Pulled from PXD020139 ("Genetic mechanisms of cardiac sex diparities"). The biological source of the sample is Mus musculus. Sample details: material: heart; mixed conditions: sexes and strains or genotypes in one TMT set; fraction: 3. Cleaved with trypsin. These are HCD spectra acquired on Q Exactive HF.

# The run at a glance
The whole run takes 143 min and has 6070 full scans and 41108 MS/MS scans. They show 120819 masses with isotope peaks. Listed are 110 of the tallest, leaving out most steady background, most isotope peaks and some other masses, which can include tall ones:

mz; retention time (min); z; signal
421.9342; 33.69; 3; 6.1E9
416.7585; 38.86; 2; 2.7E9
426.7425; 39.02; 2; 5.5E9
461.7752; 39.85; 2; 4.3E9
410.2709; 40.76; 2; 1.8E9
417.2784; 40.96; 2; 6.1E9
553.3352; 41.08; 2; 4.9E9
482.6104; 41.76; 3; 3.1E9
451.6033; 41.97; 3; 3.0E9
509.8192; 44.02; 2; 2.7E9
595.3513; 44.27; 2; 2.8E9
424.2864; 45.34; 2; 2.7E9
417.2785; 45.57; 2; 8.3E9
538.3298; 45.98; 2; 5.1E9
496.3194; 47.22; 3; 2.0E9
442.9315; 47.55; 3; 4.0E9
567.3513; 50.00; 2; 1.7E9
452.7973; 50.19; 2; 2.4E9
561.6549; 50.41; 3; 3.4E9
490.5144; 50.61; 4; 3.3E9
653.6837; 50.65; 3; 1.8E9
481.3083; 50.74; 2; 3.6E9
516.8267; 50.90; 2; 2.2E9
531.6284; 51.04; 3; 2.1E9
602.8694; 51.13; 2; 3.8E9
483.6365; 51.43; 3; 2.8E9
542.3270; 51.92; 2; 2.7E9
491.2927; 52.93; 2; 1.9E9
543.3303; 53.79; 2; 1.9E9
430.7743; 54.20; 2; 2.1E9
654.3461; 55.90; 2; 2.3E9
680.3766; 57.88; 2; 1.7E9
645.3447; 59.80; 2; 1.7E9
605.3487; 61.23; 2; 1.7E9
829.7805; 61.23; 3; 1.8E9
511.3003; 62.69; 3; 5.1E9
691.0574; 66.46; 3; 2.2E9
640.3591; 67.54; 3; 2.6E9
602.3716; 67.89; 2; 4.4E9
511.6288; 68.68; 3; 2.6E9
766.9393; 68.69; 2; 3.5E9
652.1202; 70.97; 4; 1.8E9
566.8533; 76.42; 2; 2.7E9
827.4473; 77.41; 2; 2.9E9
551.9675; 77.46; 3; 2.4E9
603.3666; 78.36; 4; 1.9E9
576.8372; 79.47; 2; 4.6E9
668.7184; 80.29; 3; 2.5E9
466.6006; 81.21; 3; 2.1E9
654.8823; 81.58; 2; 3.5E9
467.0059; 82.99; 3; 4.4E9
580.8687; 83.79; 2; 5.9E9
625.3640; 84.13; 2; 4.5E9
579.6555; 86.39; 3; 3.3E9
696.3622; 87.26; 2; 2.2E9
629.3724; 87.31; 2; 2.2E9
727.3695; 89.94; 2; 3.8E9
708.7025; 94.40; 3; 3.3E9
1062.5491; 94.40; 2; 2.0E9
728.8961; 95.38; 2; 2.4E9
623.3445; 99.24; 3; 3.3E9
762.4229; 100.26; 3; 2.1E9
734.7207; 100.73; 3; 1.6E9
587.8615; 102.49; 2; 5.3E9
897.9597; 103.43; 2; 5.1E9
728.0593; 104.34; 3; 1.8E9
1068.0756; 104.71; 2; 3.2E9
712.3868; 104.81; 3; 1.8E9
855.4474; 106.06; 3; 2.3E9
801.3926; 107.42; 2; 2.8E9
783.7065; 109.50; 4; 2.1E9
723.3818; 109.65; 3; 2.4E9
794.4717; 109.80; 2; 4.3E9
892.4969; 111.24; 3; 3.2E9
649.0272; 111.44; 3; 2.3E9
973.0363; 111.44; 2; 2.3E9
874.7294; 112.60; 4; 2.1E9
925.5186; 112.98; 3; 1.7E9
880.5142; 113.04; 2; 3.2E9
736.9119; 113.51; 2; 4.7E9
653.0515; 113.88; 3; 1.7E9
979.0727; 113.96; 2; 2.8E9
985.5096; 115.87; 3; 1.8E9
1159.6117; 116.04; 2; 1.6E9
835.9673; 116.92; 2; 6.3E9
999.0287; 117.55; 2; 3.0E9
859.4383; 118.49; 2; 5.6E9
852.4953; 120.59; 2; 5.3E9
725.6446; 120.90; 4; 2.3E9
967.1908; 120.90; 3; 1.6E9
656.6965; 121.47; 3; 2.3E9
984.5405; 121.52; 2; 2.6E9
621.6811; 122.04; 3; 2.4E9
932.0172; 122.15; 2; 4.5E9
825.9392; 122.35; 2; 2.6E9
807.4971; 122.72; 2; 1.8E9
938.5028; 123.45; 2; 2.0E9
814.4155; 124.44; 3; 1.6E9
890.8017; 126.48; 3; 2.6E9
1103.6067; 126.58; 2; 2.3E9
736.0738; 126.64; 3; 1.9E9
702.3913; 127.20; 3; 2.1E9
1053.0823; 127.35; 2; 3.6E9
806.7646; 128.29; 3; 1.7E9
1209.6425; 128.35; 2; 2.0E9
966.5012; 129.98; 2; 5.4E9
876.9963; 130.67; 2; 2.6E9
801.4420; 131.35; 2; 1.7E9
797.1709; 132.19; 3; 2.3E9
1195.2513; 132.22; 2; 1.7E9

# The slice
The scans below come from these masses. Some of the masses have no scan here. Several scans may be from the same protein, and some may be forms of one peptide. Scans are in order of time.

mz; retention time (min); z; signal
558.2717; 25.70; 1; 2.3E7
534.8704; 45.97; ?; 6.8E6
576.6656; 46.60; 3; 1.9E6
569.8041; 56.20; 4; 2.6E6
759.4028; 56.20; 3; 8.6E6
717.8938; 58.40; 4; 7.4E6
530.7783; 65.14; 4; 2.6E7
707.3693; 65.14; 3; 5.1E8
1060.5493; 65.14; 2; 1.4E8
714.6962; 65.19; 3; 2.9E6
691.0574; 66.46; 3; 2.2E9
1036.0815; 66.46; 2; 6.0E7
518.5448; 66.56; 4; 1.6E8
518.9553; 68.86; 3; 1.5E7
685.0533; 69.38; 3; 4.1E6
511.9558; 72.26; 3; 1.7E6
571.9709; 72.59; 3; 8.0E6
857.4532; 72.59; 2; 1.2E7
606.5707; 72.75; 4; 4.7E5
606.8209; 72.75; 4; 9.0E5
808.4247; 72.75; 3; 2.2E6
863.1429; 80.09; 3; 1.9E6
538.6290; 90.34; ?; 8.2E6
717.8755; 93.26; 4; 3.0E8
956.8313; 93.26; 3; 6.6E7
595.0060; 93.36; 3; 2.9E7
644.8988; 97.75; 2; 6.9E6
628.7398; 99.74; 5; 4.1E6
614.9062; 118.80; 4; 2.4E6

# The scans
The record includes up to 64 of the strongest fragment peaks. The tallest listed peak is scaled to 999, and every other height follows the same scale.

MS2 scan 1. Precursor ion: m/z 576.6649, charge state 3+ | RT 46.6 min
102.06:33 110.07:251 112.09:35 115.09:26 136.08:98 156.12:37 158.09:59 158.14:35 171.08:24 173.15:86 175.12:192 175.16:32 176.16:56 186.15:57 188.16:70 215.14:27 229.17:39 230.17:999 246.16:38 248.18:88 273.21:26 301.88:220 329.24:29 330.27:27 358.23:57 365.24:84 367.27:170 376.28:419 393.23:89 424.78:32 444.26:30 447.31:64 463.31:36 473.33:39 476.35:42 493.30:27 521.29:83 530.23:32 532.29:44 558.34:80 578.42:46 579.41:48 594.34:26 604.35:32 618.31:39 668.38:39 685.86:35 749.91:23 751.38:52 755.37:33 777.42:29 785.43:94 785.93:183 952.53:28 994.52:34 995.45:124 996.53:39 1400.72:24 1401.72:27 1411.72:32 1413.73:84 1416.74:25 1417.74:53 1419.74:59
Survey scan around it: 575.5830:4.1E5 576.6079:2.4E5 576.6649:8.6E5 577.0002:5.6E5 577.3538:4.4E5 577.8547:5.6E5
Peptide candidates:
1. [+229.1629]-YQTEEDK[+229.1629]K[+229.1629]	very strong
Fragment annotation:
ion	m/z
y1	376.28
y2^2	367.27
y3^2	424.78
y6^2	604.35
y7^2	668.38
b1	393.23
b2	521.29
b4	751.38
b6	995.45
a1	365.24
a2	493.30
a3	594.34
E immonium	102.06
Y immonium	136.08
tag ion	230.17

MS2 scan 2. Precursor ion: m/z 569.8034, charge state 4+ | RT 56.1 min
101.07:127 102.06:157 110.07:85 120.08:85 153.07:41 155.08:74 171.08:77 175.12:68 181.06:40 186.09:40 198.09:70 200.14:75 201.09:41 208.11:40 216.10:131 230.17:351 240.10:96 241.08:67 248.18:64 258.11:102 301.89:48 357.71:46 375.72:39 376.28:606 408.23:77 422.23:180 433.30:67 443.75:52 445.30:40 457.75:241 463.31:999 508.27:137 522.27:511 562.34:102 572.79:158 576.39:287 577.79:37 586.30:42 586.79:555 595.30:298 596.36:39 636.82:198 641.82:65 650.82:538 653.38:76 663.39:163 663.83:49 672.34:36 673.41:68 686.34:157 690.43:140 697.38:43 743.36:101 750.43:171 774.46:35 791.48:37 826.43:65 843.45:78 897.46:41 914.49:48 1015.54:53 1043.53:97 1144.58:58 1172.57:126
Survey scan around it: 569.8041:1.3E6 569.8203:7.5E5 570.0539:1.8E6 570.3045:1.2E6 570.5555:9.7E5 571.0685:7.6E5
Peptide candidates:
1. [+229.1629]-RQAEEAEEQANTNLSK[+229.1629]	very strong
Fragment annotation:
ion	m/z
y1	376.28
y2	463.31
y3	576.39
y4	690.43
y5	791.48
b4^2	357.71
b5	843.45
b5^2	422.23
b6	914.49
b6^2	457.75
b7	1043.53
b7^2	522.27
b8	1172.57
b8^2	586.79
b9^2	650.82
b10^2	686.34
b11^2	743.36
y2-H2O	445.30
y4-NH3	673.41
y5-NH3	774.46
b4-NH3	697.38
b5-NH3	826.43
b6-NH3	897.46
b8-H2O^2	577.79
b9-H2O^2	641.82
a7	1015.54
a8	1144.58
int. AN	186.09
int. NT-H2O	198.09
int. AE	201.09
int. NT	216.10
int. EQ-H2O	240.10
int. EQ	258.11
Q immonium	101.07
E immonium	102.06
tag ion	230.17

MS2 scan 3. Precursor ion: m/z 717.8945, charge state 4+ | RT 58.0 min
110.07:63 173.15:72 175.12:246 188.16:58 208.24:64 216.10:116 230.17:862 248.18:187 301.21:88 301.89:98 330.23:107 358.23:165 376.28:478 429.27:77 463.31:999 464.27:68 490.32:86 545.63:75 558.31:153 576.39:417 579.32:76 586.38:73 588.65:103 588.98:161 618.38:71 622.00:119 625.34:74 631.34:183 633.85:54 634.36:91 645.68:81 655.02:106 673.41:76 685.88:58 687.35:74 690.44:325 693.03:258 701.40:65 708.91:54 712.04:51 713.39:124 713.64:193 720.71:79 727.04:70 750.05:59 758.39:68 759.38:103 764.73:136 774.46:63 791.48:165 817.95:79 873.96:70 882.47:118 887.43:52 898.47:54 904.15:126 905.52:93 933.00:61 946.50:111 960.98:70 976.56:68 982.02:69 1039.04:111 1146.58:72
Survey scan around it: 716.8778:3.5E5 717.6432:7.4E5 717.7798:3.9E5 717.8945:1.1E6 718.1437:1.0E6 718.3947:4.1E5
Peptide candidates:
1. [+229.1629]-AYK[+229.1629]RQAEEAEEQANTNLSK[+229.1629] via the M+1 peak	very strong
Fragment annotation:
ion	m/z
y1	376.28
y2	463.31
y3	576.39
y4	690.44
y5	791.48
y6	905.52
y7	976.56
b1	301.21
b2	464.27
b10^2	817.95
b10^3	545.63
b11^2	882.47
b11^3	588.65
b12^2	946.50
b12^3	631.34
b13^2	982.02
b13^3	655.02
b14^2	1039.04
b14^3	693.03
b16^2	1146.58
b16^3	764.73
y4-NH3	673.41
b8-H2O^2	708.91
b11-NH3^2	873.96
precursor-NH3^4	713.39
int. NT	216.10
tag ion	230.17
b11^3 M+1	588.98
precursor-NH3^4 M+1	713.64

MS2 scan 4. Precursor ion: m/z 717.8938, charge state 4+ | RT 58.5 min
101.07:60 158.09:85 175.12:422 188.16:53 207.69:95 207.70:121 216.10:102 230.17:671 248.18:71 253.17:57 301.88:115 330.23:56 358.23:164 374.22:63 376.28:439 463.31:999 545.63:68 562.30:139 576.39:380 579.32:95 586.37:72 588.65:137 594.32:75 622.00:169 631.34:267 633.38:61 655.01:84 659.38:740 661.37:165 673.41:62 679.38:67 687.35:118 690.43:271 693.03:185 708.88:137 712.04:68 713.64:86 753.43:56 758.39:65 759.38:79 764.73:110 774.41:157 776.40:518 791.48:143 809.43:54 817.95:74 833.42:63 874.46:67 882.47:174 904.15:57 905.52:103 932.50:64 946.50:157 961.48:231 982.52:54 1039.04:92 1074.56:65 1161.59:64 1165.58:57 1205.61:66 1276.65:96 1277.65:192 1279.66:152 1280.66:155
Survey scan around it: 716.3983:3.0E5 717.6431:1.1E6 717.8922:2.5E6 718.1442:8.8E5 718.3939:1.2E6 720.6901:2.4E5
Peptide candidates:
1. [+229.1629]-AYK[+229.1629]RQAEEAEEQANTNLSK[+229.1629] via the M+1 peak	very strong
Fragment annotation:
ion	m/z
y1	376.28
y2	463.31
y3	576.39
y4	690.43
y5	791.48
y6	905.52
b9^2	753.43
b10^2	817.95
b10^3	545.63
b11^2	882.47
b11^3	588.65
b12^2	946.50
b12^3	631.34
b13^3	655.01
b14^2	1039.04
b14^3	693.03
b16^3	764.73
y4-NH3	673.41
b10-NH3^2	809.43
Q immonium	101.07
tag ion	230.17

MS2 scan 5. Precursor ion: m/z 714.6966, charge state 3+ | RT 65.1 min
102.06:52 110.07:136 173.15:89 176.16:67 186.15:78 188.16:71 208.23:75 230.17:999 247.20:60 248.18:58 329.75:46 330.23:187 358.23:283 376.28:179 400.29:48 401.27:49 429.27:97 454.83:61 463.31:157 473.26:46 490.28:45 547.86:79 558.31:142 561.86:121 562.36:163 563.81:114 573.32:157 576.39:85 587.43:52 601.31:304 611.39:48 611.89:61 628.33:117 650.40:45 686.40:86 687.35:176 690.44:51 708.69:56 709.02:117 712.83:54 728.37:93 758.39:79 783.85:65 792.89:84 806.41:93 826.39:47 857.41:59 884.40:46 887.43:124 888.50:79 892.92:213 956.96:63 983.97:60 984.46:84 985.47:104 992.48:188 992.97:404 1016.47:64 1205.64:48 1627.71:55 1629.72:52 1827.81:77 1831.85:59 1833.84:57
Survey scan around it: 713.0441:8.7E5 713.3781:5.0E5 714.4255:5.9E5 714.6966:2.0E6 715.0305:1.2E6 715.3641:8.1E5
Peptide candidates: no reliable match

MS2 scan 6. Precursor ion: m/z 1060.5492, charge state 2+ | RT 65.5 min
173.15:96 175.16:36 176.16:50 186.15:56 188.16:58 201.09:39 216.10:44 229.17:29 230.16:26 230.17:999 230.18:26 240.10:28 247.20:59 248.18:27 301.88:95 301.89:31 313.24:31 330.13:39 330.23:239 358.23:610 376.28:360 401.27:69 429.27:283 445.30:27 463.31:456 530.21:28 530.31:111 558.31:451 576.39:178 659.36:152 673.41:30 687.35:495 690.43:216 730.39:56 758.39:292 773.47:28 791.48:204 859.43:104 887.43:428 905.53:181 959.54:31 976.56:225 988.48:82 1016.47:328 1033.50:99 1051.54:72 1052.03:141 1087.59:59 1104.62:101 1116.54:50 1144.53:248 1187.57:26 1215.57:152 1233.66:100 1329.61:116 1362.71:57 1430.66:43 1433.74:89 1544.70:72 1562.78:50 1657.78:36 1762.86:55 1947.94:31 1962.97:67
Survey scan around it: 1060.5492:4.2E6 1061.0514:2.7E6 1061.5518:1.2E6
Relative to scan 2, the neutral mass is about 156.10 Da lighter. Shared peaks include that scan's y1, y2, y3, y4 and y5. Moved by the same mass: scan 2's b5 to 687.35 (b4 here), b6 to 758.39 (b5 here), b7 to 887.43 (b6 here), b8 to 1016.47 (b7 here).
Peptide candidates:
1. [+229.1629]-QAEEAEEQANTNLSK[+229.1629]	very strong
Fragment annotation:
ion	m/z
y1	376.28
y2	463.31
y3	576.39
y4	690.43
y5	791.48
y6	905.53
y7	976.56
y8	1104.62
y9	1233.66
y10	1362.71
y11	1433.74
y12	1562.78
y14	1762.86
b1	358.23
b2	429.27
b3	558.31
b4	687.35
b5	758.39
b6	887.43
b7	1016.47
b8	1144.53
b9	1215.57
b10	1329.61
b11	1430.66
b12	1544.70
b13	1657.78
y2-H2O	445.30
y4-NH3	673.41
y5-H2O	773.47
y7-NH3	959.54
y8-NH3	1087.59
a1	330.23
a2	401.27
a3	530.31
a4	659.36
a5	730.39
a6	859.43
a7	988.48
a8	1116.54
a9	1187.57
precursor-H2O^2	1051.54
precursor-NH3^2	1052.03
int. AE	201.09
int. NT	216.10
int. AEE	330.13
tag ion	230.17

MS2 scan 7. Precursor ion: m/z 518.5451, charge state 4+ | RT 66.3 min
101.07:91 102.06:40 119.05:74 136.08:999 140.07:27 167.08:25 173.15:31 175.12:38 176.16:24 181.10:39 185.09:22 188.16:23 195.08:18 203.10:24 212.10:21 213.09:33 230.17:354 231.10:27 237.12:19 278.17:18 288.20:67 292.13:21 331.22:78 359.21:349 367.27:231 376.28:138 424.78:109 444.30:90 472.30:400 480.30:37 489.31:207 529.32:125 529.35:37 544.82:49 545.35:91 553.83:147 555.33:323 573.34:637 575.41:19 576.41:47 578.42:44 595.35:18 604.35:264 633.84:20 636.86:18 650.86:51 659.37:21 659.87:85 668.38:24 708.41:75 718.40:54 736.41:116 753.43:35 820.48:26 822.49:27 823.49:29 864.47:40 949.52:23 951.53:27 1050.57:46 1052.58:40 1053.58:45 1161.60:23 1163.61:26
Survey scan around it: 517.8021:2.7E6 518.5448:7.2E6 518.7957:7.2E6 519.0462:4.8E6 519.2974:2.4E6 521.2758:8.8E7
Compared with scan 1, this peptide measures about 343.18 Da heavier. The peaks in common include scan 1's y1, y2^2, y3^2, y6^2 and y7^2. Moved by the same mass: that scan's b1 to 736.41 (b4 here), b2 to 864.47 (b5 here).
Peptide candidates:
1. [+229.1629]-ELTYQTEEDK[+229.1629]K[+229.1629]	very strong
Fragment annotation:
ion	m/z
y1	376.28
y2^2	367.27
y3^2	424.78
y4^2	489.31
y5^2	553.83
y6^2	604.35
y7^2	668.38
b1	359.21
b2	472.30
b3	573.34
b4	736.41
b5	864.47
y4-H2O^2	480.30
y5-H2O^2	544.82
y6-H2O^2	595.35
y7-H2O^2	659.37
y7-NH3^2	659.87
b3-H2O	555.33
b4-H2O	718.40
a1	331.22
a2	444.30
a3	545.35
a4	708.41
int. TE-CO	203.10
int. TE-H2O	213.09
int. TE	231.10
int. YQ	292.13
Q immonium	101.07
E immonium	102.06
Y immonium	136.08
tag ion	230.17

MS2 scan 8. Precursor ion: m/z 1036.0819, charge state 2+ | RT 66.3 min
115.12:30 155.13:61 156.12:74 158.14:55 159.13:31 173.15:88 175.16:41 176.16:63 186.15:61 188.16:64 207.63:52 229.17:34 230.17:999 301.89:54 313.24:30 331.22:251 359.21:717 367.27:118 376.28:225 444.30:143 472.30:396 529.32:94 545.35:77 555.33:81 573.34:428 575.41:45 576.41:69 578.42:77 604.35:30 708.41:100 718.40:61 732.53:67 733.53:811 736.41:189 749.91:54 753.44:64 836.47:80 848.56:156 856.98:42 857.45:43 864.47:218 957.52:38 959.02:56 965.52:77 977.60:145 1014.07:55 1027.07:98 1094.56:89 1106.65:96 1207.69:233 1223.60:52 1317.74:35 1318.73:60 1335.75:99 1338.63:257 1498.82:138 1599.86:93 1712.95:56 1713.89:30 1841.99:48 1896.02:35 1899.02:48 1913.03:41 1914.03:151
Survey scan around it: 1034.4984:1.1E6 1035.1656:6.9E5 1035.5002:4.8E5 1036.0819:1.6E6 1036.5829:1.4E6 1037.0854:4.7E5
Same neutral mass as scan 7, at another charge and at about the same time. Recurring here: scan 7's b1, b2, b3, b4, b5, y1 and y6^2.
Peptide candidates:
1. [+229.1629]-ELTYQTEEDK[+229.1629]K[+229.1629]	very strong
Fragment annotation:
ion	m/z
y1	376.28
y2	733.53
y3	848.56
y4	977.60
y5	1106.65
y6	1207.69
y6^2	604.35
y7	1335.75
y8	1498.82
y8^2	749.91
y9	1599.86
y10	1712.95
y10^2	856.98
b1	359.21
b2	472.30
b3	573.34
b4	736.41
b5	864.47
b6	965.52
b7	1094.56
b8	1223.60
b9	1338.63
y7-H2O	1317.74
y7-NH3	1318.73
b3-H2O	555.33
b4-H2O	718.40
a1	331.22
a2	444.30
a3	545.35
a4	708.41
a5	836.47
precursor-H2O^2	1027.07
tag ion	230.17

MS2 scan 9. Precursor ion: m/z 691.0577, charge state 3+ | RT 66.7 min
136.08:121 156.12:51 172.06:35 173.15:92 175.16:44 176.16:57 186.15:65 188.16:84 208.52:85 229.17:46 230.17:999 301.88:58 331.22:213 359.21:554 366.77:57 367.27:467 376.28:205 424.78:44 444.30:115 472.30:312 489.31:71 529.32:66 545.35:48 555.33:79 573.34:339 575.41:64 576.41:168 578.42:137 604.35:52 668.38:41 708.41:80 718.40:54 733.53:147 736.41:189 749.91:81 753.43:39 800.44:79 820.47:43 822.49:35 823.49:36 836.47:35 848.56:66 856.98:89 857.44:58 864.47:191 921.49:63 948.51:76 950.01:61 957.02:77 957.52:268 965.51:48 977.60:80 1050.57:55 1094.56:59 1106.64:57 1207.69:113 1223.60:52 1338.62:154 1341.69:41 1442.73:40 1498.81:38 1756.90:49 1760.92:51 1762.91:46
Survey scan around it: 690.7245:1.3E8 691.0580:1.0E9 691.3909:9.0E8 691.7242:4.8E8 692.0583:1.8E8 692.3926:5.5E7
Same neutral mass as scan 7, at another charge and at about the same time. Recurring here: scan 7's b4, b5, y1, y2^2, y3^2, y4^2, y6^2 and y7^2.
Peptide candidates:
1. [+229.1629]-ELTYQTEEDK[+229.1629]K[+229.1629]	very strong
Fragment annotation:
ion	m/z
y1	376.28
y2	733.53
y2^2	367.27
y3	848.56
y3^2	424.78
y4	977.60
y4^2	489.31
y5	1106.64
y6	1207.69
y6^2	604.35
y7^2	668.38
y8	1498.81
y8^2	749.91
y9^2	800.44
y10^2	856.98
b1	359.21
b2	472.30
b3	573.34
b4	736.41
b5	864.47
b6	965.51
b7	1094.56
b8	1223.60
b9	1338.62
b3-H2O	555.33
b4-H2O	718.40
a1	331.22
a2	444.30
a3	545.35
a4	708.41
a5	836.47
Y immonium	136.08
tag ion	230.17

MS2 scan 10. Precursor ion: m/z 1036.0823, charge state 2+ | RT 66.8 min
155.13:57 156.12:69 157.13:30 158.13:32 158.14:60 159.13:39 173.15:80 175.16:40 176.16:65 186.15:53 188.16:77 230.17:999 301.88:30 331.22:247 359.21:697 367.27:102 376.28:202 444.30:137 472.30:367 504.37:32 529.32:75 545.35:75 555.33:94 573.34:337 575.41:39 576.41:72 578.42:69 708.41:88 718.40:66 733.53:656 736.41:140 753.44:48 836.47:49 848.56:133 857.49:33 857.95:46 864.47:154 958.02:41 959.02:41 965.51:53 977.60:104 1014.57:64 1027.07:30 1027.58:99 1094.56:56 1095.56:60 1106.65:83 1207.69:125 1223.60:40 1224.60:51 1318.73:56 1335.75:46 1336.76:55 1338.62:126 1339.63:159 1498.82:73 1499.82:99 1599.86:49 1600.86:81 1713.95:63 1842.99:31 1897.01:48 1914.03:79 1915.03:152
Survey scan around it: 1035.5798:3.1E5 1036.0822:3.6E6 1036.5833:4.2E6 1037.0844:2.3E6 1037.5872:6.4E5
The same precursor as scan 8 and at about the same time. Recurring here: that scan's y2, y3, y4, y5, y6, y7, y8 and y9.
Peptide candidates:
1. [+229.1629]-ELTYQTEEDK[+229.1629]K[+229.1629]	very strong
Fragment annotation:
ion	m/z
y1	376.28
y2	733.53
y3	848.56
y4	977.60
y5	1106.65
y6	1207.69
y7	1335.75
y8	1498.82
y9	1599.86
b1	359.21
b2	472.30
b3	573.34
b4	736.41
b5	864.47
b6	965.51
b7	1094.56
b8	1223.60
b9	1338.62
y7-NH3	1318.73
b3-H2O	555.33
b4-H2O	718.40
a1	331.22
a2	444.30
a3	545.35
a4	708.41
a5	836.47
precursor-H2O^2	1027.07
tag ion	230.17
b7 M+1	1095.56
b8 M+1	1224.60
y7 M+1	1336.76
b9 M+1	1339.63
y8 M+1	1499.82
y9 M+1	1600.86

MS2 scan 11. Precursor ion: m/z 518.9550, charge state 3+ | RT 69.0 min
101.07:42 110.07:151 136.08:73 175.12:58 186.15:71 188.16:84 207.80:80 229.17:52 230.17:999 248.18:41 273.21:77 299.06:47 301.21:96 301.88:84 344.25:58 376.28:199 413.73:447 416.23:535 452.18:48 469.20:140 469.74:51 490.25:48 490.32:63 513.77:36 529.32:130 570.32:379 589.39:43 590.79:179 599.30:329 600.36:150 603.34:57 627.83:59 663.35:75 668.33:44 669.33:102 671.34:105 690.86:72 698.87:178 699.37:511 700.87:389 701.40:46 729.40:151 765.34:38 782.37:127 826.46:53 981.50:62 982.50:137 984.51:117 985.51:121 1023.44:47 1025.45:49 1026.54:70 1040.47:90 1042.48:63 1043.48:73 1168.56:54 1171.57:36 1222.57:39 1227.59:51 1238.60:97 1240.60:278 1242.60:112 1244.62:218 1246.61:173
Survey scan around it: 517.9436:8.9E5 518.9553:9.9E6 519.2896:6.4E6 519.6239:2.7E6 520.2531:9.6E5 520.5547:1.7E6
Peptide candidates: none found

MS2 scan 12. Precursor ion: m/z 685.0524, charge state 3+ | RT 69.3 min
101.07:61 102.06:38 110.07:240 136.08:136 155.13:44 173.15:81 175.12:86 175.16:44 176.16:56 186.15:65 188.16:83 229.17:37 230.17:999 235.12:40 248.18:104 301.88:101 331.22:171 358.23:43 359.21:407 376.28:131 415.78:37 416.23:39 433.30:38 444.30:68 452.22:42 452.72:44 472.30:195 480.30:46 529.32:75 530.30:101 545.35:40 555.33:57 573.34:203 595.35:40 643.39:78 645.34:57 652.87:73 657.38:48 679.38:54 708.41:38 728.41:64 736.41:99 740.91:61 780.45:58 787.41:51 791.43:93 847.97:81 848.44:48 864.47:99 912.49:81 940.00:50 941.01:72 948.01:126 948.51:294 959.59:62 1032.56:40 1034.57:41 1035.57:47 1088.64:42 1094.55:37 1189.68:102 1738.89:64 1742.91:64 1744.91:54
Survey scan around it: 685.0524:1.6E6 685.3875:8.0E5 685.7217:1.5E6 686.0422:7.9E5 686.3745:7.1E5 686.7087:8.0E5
Compared with scan 8, this peptide measures about 18.01 Da lighter. Shared peaks include scan 8's b1, b2, b3, b4, b5, b7 and y1. Moved by the same mass, divided by the ion's charge: scan 8's y4 to 959.59, y5 to 1088.64, y6 to 1189.68, y6^2 to 595.35, y8^2 to 740.91.
Peptide candidates:
1. [+229.1629]-ELTYQTEED[-18.0106]K[+229.1629]K[+229.1629]	strong
Fragment annotation:
ion	m/z
y1	376.28
y3^2	415.78
y4	959.59
y4^2	480.30
y5	1088.64
y6	1189.68
y6^2	595.35
y8^2	740.91
y9^2	791.43
y10^2	847.97
b1	359.21
b2	472.30
b3	573.34
b4	736.41
b5	864.47
b7	1094.55
b3-H2O	555.33
a1	331.22
a2	444.30
a3	545.35
a4	708.41
precursor-NH3^3	679.38
Q immonium	101.07
E immonium	102.06
Y immonium	136.08
tag ion	230.17

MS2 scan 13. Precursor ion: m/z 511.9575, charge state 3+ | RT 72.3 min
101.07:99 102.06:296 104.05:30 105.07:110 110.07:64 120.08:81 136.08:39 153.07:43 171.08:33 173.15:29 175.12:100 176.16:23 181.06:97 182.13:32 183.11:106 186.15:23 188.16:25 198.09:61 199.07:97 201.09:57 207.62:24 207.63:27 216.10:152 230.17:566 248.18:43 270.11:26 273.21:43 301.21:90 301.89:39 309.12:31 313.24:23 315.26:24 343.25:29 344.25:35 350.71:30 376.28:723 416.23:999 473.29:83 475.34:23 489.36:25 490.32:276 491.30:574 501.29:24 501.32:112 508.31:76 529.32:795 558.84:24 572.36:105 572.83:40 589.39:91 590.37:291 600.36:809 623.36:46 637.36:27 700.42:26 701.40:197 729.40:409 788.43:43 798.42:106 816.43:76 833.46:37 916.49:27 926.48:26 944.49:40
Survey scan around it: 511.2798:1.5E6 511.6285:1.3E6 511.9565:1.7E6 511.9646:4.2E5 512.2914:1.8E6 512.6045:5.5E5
Peptide candidates:
1. [+229.1629]-ADIAESQVN[+0.9840]K[+229.1629]	very strong
Fragment annotation:
ion	m/z
y1	376.28
y2	491.30
y3	590.37
b1	301.21
b2	416.23
b3	529.32
b4	600.36
b5	729.40
b6	816.43
b7	944.49
y2-H2O	473.29
y3-H2O	572.36
y4-H2O	700.42
y4-NH3	701.40
y5-NH3	788.43
y6-H2O	916.49
b6-H2O	798.42
b7-H2O	926.48
a1	273.21
a3	501.32
int. SQ-H2O	198.09
int. AE	201.09
int. SQ	216.10
Q immonium	101.07
E immonium	102.06
tag ion	230.17

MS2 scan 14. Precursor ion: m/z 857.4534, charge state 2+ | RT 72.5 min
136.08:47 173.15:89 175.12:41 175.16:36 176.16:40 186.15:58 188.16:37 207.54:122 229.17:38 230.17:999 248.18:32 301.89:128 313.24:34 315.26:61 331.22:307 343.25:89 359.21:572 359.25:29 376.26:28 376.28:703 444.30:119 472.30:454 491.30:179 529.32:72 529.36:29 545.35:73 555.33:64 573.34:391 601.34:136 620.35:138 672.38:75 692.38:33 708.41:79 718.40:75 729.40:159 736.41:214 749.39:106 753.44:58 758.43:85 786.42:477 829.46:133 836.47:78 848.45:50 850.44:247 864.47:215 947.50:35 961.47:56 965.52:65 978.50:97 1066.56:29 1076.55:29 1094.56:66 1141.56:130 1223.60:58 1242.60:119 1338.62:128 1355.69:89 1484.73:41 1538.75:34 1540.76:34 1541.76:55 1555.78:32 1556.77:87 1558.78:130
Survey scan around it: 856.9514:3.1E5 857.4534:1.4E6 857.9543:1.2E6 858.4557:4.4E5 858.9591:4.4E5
Relative to scan 8, the neutral mass is about 357.26 Da lighter. Recurring here: that scan's b3, b4, b5, b6, b7, b8, b9 and y1. Moved by the same mass: scan 8's y3 to 491.30 (y2 here), y4 to 620.35 (y3 here), y5 to 749.39 (y4 here), y6 to 850.44 (y5 here), y7 to 978.50 (y6 here).
Peptide candidates:
1. [+229.1629]-ELTYQTEEDK[+229.1629]	very strong
Fragment annotation:
ion	m/z
y1	376.28
y2	491.30
y3	620.35
y4	749.39
y5	850.44
y6	978.50
y7	1141.56
y8	1242.60
y9	1355.69
b1	359.21
b2	472.30
b3	573.34
b4	736.41
b5	864.47
b6	965.52
b7	1094.56
b8	1223.60
b9	1338.62
y1-NH3	359.25
y6-NH3	961.47
b3-H2O	555.33
b4-H2O	718.40
b6-H2O	947.50
b7-H2O	1076.55
a1	331.22
a2	444.30
a3	545.35
a4	708.41
a5	836.47
a7	1066.56
precursor-H2O^2	848.45
Y immonium	136.08
tag ion	230.17

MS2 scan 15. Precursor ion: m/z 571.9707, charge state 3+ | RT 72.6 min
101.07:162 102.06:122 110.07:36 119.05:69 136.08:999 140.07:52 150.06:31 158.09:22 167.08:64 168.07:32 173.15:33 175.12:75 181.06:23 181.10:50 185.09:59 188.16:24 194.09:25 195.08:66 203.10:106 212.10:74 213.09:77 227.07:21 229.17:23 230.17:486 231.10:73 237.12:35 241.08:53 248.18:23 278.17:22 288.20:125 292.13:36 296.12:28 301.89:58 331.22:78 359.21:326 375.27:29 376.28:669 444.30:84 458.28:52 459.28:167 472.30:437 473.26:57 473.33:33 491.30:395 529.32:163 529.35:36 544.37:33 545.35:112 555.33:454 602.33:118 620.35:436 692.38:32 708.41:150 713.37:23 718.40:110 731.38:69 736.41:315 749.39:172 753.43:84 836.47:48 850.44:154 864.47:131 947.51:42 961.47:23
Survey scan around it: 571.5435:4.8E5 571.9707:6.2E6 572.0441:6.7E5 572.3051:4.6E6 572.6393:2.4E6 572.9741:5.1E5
Same neutral mass as scan 14, in a different charge state and at about the same time. Recurring here: that scan's b2, b4, b5, y1, y2, y3, y4 and y5.
Peptide candidates:
1. [+229.1629]-ELTYQTEEDK[+229.1629]	very strong
Fragment annotation:
ion	m/z
y1	376.28
y2	491.30
y3	620.35
y4	749.39
y5	850.44
b1	359.21
b2	472.30
b4	736.41
b5	864.47
y3-H2O	602.33
y4-H2O	731.38
y6-NH3	961.47
b3-H2O	555.33
b4-H2O	718.40
b6-H2O	947.51
a1	331.22
a2	444.30
a3	545.35
a4	708.41
a5	836.47
int. TE-CO	203.10
int. TE-H2O	213.09
int. TE	231.10
int. YQ	292.13
Q immonium	101.07
E immonium	102.06
Y immonium	136.08
tag ion	230.17

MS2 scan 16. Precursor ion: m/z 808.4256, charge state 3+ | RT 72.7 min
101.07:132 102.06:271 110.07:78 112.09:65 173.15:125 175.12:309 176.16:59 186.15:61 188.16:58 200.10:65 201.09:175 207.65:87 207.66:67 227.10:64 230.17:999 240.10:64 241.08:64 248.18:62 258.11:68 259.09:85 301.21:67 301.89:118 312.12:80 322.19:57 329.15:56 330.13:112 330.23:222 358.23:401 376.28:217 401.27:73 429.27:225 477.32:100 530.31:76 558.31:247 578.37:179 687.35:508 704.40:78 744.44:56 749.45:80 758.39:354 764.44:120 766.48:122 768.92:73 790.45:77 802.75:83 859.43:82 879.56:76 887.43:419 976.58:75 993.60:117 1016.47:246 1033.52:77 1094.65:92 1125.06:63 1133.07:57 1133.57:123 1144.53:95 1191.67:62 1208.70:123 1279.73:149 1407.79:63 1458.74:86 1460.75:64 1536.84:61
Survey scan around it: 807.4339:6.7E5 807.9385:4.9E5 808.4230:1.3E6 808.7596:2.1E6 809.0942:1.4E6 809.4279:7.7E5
Compared with scan 6, the neutral mass is about 303.17 Da heavier. Shared peaks include scan 6's b1, b2, b3, b4, b5, b6, b7 and b8. Shifted by that mass: scan 6's y2 to 766.48 (y4 here), y3 to 879.56 (y5 here), y4 to 993.60 (y6 here), y5 to 1094.65 (y7 here), y6 to 1208.70 (y8 here).
Peptide candidates:
1. [+229.1629]-QAEEAEEQANTNLSK[+229.1629]FR	very strong
Fragment annotation:
ion	m/z
y1	175.12
y2	322.19
y4	766.48
y5	879.56
y6	993.60
y7	1094.65
y8	1208.70
y9	1279.73
y10	1407.79
y10^2	704.40
y11	1536.84
y11^2	768.92
y16^2	1033.52
b1	358.23
b2	429.27
b3	558.31
b4	687.35
b5	758.39
b6	887.43
b7	1016.47
b8	1144.53
y4-NH3	749.45
y6-NH3	976.58
y8-NH3	1191.67
a1	330.23
a2	401.27
a3	530.31
a6	859.43
precursor-NH3^3	802.75
int. QA	200.10
int. AE	201.09
int. EQ-H2O	240.10
int. EE-H2O	241.08
int. EQ	258.11
int. EE	259.09
int. AEE-H2O	312.12
int. EQA	329.15
int. AEE	330.13
Q immonium	101.07
E immonium	102.06
R-NH3 immonium	112.09
tag ion	230.17

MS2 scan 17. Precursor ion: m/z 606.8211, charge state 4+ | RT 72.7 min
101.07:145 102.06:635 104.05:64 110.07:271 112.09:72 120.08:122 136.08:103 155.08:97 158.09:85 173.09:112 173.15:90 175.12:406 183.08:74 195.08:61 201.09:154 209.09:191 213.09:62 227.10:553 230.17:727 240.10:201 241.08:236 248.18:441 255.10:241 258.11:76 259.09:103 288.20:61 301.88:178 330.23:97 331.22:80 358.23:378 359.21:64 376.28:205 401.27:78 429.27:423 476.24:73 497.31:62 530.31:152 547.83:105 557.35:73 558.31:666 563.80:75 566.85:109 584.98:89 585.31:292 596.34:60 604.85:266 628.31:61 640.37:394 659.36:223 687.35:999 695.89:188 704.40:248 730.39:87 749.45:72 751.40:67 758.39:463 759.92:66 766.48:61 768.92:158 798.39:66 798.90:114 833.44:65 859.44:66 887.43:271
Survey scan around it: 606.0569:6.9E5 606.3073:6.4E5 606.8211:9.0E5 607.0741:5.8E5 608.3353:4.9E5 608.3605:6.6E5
Peptide candidates:
1. [+229.1629]-QAEEAEEQANTNLSK[+229.1629]FR via the M+1 peak	very strong
Fragment annotation:
ion	m/z
y1	175.12
y4	766.48
y6^2	497.31
y7^2	547.83
y8^2	604.85
y9^2	640.37
y10^2	704.40
y11^2	768.92
y12^2	833.44
b1	358.23
b2	429.27
b3	558.31
b4	687.35
b5	758.39
b6	887.43
y1-NH3	158.09
y4-NH3	749.45
y8-NH3^2	596.34
y10-NH3^2	695.89
y11-H2O^2	759.92
a1	330.23
a2	401.27
a3	530.31
a4	659.36
a5	730.39
a6	859.44
int. AE-CO	173.09
int. AE-H2O	183.08
int. AE	201.09
int. EQ-H2O	240.10
int. EE-H2O	241.08
int. EQ	258.11
int. EE	259.09
Q immonium	101.07
E immonium	102.06
R-NH3 immonium	112.09
F immonium	120.08
tag ion	230.17

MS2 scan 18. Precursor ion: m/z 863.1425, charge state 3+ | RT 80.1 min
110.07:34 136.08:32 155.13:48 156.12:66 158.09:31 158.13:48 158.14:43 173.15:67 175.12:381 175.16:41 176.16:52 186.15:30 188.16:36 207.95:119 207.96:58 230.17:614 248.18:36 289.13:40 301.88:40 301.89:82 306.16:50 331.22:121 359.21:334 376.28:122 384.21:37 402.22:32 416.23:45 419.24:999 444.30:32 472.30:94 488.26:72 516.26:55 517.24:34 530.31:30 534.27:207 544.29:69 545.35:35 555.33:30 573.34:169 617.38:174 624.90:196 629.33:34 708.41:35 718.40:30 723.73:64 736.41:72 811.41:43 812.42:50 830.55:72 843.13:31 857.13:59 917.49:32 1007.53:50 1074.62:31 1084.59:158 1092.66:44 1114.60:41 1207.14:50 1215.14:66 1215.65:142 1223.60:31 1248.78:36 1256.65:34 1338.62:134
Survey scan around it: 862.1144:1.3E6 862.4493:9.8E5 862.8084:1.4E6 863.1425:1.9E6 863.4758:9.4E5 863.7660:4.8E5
Peptide candidates:
1. [+229.1629]-ELTYQTEEDK[+229.1629]K[+229.1629]N[+0.9840]LMR via the M+1 peak	strong
Fragment annotation:
ion	m/z
y1	175.12
y2	306.16
y3	419.24
y4	534.27
y6	1248.78
y6^2	624.90
y12^2	1007.53
y14^2	1114.60
b1	359.21
b2	472.30
b3	573.34
b4	736.41
b8	1223.60
b9	1338.62
b12^2	1084.59
y1-NH3	158.09
y2-NH3	289.13
y3-NH3	402.22
y4-H2O	516.26
y4-NH3	517.24
y11-NH3^2	917.49
b3-H2O	555.33
b4-H2O	718.40
a1	331.22
a2	444.30
a3	545.35
a4	708.41
precursor-NH3^3	857.13
int. DK[+229.1629]K[+229.1629]	830.55
Y immonium	136.08
tag ion	230.17

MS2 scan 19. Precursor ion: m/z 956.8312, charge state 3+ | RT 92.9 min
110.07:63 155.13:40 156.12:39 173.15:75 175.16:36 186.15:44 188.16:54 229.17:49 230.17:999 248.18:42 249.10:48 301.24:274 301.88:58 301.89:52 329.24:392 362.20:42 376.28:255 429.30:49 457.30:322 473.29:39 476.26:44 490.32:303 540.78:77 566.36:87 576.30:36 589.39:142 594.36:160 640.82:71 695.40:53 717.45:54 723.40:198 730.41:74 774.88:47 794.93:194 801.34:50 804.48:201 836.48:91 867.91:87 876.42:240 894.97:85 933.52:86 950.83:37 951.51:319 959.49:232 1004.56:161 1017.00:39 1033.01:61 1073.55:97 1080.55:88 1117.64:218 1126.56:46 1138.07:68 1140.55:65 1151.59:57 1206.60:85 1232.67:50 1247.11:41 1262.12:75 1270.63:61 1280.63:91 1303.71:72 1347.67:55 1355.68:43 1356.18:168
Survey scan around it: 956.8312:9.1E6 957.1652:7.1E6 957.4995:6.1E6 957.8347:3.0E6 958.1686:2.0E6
Peptide candidates:
1. [+229.1629]-VQHELDEAEERADIAESQVNK[+229.1629]	very strong
Fragment annotation:
ion	m/z
y1	376.28
y2	490.32
y3	589.39
y4	717.45
y5	804.48
y6	933.52
y7	1004.56
y8	1117.64
y9	1232.67
y10	1303.71
y11^2	730.41
y12^2	794.93
y14^2	894.97
y15^2	959.49
y16^2	1017.00
y17^2	1073.55
y18^2	1138.07
y19^2	1206.60
y20^2	1270.63
b1	329.24
b2	457.30
b3	594.36
b4	723.40
b4^2	362.20
b5	836.48
b6	951.51
b6^2	476.26
b7	1080.55
b7^2	540.78
b8	1151.59
b8^2	576.30
b9	1280.63
b9^2	640.82
b13^2	876.42
b16^2	1033.01
b18^2	1140.55
b20^2	1247.11
y2-NH3	473.29
y20-NH3^2	1262.12
b11-NH3^2	774.88
b13-NH3^2	867.91
a1	301.24
a2	429.30
a3	566.36
a4	695.40
precursor-H2O^3	950.83
H immonium	110.07
tag ion	230.17

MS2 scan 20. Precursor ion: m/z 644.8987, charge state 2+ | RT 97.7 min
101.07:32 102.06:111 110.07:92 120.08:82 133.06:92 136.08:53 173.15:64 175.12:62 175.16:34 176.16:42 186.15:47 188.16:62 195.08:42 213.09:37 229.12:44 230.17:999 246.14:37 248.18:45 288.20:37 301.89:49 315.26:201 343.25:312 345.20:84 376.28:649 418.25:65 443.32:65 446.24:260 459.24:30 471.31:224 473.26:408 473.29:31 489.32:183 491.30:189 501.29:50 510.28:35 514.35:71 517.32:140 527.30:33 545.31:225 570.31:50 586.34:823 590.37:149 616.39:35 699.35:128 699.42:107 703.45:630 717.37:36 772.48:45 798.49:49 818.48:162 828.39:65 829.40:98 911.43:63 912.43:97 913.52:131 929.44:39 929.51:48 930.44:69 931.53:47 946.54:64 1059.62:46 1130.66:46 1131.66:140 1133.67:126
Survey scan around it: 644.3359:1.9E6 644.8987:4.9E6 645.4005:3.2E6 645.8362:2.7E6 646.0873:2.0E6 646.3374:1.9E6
Peptide candidates:
1. [+229.1629]-LQDLVDK[+229.1629]	very strong
Fragment annotation:
ion	m/z
y1	376.28
y2	491.30
y3	590.37
y4	703.45
y5	818.48
y6	946.54
b1	343.25
b2	471.31
b3	586.34
b4	699.42
b5	798.49
b6	913.52
y2-H2O	473.29
y6-NH3	929.51
a1	315.26
a2	443.32
int. DL	229.12
Q immonium	101.07
tag ion	230.17

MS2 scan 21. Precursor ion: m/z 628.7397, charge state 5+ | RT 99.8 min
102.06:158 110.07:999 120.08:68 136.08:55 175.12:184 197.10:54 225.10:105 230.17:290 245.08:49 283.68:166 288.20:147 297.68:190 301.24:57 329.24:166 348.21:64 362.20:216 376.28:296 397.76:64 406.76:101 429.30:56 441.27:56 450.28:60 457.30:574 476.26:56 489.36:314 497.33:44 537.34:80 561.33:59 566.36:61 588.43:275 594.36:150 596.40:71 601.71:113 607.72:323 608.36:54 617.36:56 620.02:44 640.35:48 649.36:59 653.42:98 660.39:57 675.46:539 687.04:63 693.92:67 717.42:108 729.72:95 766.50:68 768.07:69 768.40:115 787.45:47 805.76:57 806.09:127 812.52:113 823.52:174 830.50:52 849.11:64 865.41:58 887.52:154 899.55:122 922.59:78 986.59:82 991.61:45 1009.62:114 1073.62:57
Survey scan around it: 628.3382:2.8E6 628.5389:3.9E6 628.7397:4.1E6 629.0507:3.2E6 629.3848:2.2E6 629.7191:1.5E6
Peptide candidates:
1. [+229.1629]-VQHELDEAEERADIAESQVNK[+229.1629]LR via the M+2 peak	very strong
Fragment annotation:
ion	m/z
y1	175.12
y2	288.20
y7^2	537.34
y10^2	693.92
y14^3	620.02
y17^3	729.72
y18^3	768.07
y19^3	805.76
b1	329.24
b2	457.30
b3	594.36
b3^2	297.68
b4^2	362.20
b6^2	476.26
a1	301.24
a2	429.30
a3	566.36
E immonium	102.06
H immonium	110.07
tag ion	230.17
y18^3 M+1	768.40
y19^3 M+1	806.09

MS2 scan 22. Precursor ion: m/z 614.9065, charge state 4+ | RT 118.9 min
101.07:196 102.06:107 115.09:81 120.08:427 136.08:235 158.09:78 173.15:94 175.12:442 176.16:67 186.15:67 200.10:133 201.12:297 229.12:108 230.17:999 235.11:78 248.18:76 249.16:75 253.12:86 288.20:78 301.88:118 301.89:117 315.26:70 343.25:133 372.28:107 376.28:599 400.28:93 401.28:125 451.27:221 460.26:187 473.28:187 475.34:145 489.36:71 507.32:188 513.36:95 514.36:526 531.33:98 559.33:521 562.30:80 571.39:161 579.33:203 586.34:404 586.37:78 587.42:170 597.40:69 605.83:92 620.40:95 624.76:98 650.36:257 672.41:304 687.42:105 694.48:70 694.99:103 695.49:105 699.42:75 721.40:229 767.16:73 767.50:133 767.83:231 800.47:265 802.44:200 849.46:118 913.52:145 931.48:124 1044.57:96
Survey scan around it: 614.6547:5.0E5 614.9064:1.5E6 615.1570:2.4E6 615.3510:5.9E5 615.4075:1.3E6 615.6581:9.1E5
Against scan 20, the neutral mass is about 1167.81 Da heavier. Recurring here: scan 20's b1, b3, b4, b6 and y1.
Peptide candidates:
1. [+229.1629]-LQDLVDK[+229.1629]LQLK[+229.1629]VK[+229.1629]	strong
Fragment annotation:
ion	m/z
y1	376.28
y2	475.34
b1	343.25
b3	586.34
b4	699.42
b6	913.52
a1	315.26
Q immonium	101.07
tag ion	230.17

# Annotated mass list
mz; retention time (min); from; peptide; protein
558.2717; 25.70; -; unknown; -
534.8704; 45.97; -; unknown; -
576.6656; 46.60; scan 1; [+229.1629]-YQTEEDK[+229.1629]K[+229.1629]; Myh6
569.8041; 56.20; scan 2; [+229.1629]-RQAEEAEEQANTNLSK[+229.1629]; Myh6 (or a close relative)
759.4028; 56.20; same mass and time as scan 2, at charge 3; [+229.1629]-RQAEEAEEQANTNLSK[+229.1629]; Myh6 (or a close relative)
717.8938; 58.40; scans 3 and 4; [+229.1629]-AYK[+229.1629]RQAEEAEEQANTNLSK[+229.1629] via the M+1 peak; Myh6 (or a close relative)
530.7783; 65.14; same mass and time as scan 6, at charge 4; [+229.1629]-QAEEAEEQANTNLSK[+229.1629]; Myh6 (or a close relative)
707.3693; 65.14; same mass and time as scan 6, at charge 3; [+229.1629]-QAEEAEEQANTNLSK[+229.1629]; Myh6 (or a close relative)
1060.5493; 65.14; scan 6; [+229.1629]-QAEEAEEQANTNLSK[+229.1629]; Myh6 (or a close relative)
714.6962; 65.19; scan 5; unknown; -
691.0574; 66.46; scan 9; [+229.1629]-ELTYQTEEDK[+229.1629]K[+229.1629]; Myh6
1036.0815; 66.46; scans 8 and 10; [+229.1629]-ELTYQTEEDK[+229.1629]K[+229.1629]; Myh6
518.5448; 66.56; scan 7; [+229.1629]-ELTYQTEEDK[+229.1629]K[+229.1629]; Myh6
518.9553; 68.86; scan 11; unknown; -
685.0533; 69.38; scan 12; [+229.1629]-ELTYQTEED[-18.0106]K[+229.1629]K[+229.1629]; Myh6
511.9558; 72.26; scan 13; [+229.1629]-ADIAESQVN[+0.9840]K[+229.1629]; Myh6 (or a close relative)
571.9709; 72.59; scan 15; [+229.1629]-ELTYQTEEDK[+229.1629]; Myh6
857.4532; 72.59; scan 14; [+229.1629]-ELTYQTEEDK[+229.1629]; Myh6
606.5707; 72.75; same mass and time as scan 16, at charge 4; [+229.1629]-QAEEAEEQANTNLSK[+229.1629]FR; Myh6 (or a close relative)
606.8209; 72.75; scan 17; [+229.1629]-QAEEAEEQANTNLSK[+229.1629]FR via the M+1 peak; Myh6 (or a close relative)
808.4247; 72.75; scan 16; [+229.1629]-QAEEAEEQANTNLSK[+229.1629]FR; Myh6 (or a close relative)
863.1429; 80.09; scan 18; [+229.1629]-ELTYQTEEDK[+229.1629]K[+229.1629]N[+0.9840]LMR via the M+1 peak; Myh6
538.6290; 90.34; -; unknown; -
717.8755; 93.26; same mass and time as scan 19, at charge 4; [+229.1629]-VQHELDEAEERADIAESQVNK[+229.1629]; Myh6 (or a close relative)
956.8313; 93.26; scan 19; [+229.1629]-VQHELDEAEERADIAESQVNK[+229.1629]; Myh6 (or a close relative)
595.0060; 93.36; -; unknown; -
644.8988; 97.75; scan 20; [+229.1629]-LQDLVDK[+229.1629]; Myh6 (or a close relative)
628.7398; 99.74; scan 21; [+229.1629]-VQHELDEAEERADIAESQVNK[+229.1629]LR via the M+2 peak; Myh6 (or a close relative)
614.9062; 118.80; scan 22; [+229.1629]-LQDLVDK[+229.1629]LQLK[+229.1629]VK[+229.1629]; Myh6 (or a close relative)

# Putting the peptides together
- Scans 1, 2, 3, 4, 6, 7, 8, 9, 10, 12, 13, 14, 15, 16, 17, 18, 19, 20, 21 and 22: 13 peptides of Myosin-6 (Myh6, Q02566). These scans cover residues 1851-1899 and 1901-1923 of its 1938 residues. 9 of the peptides could also come from a close relative.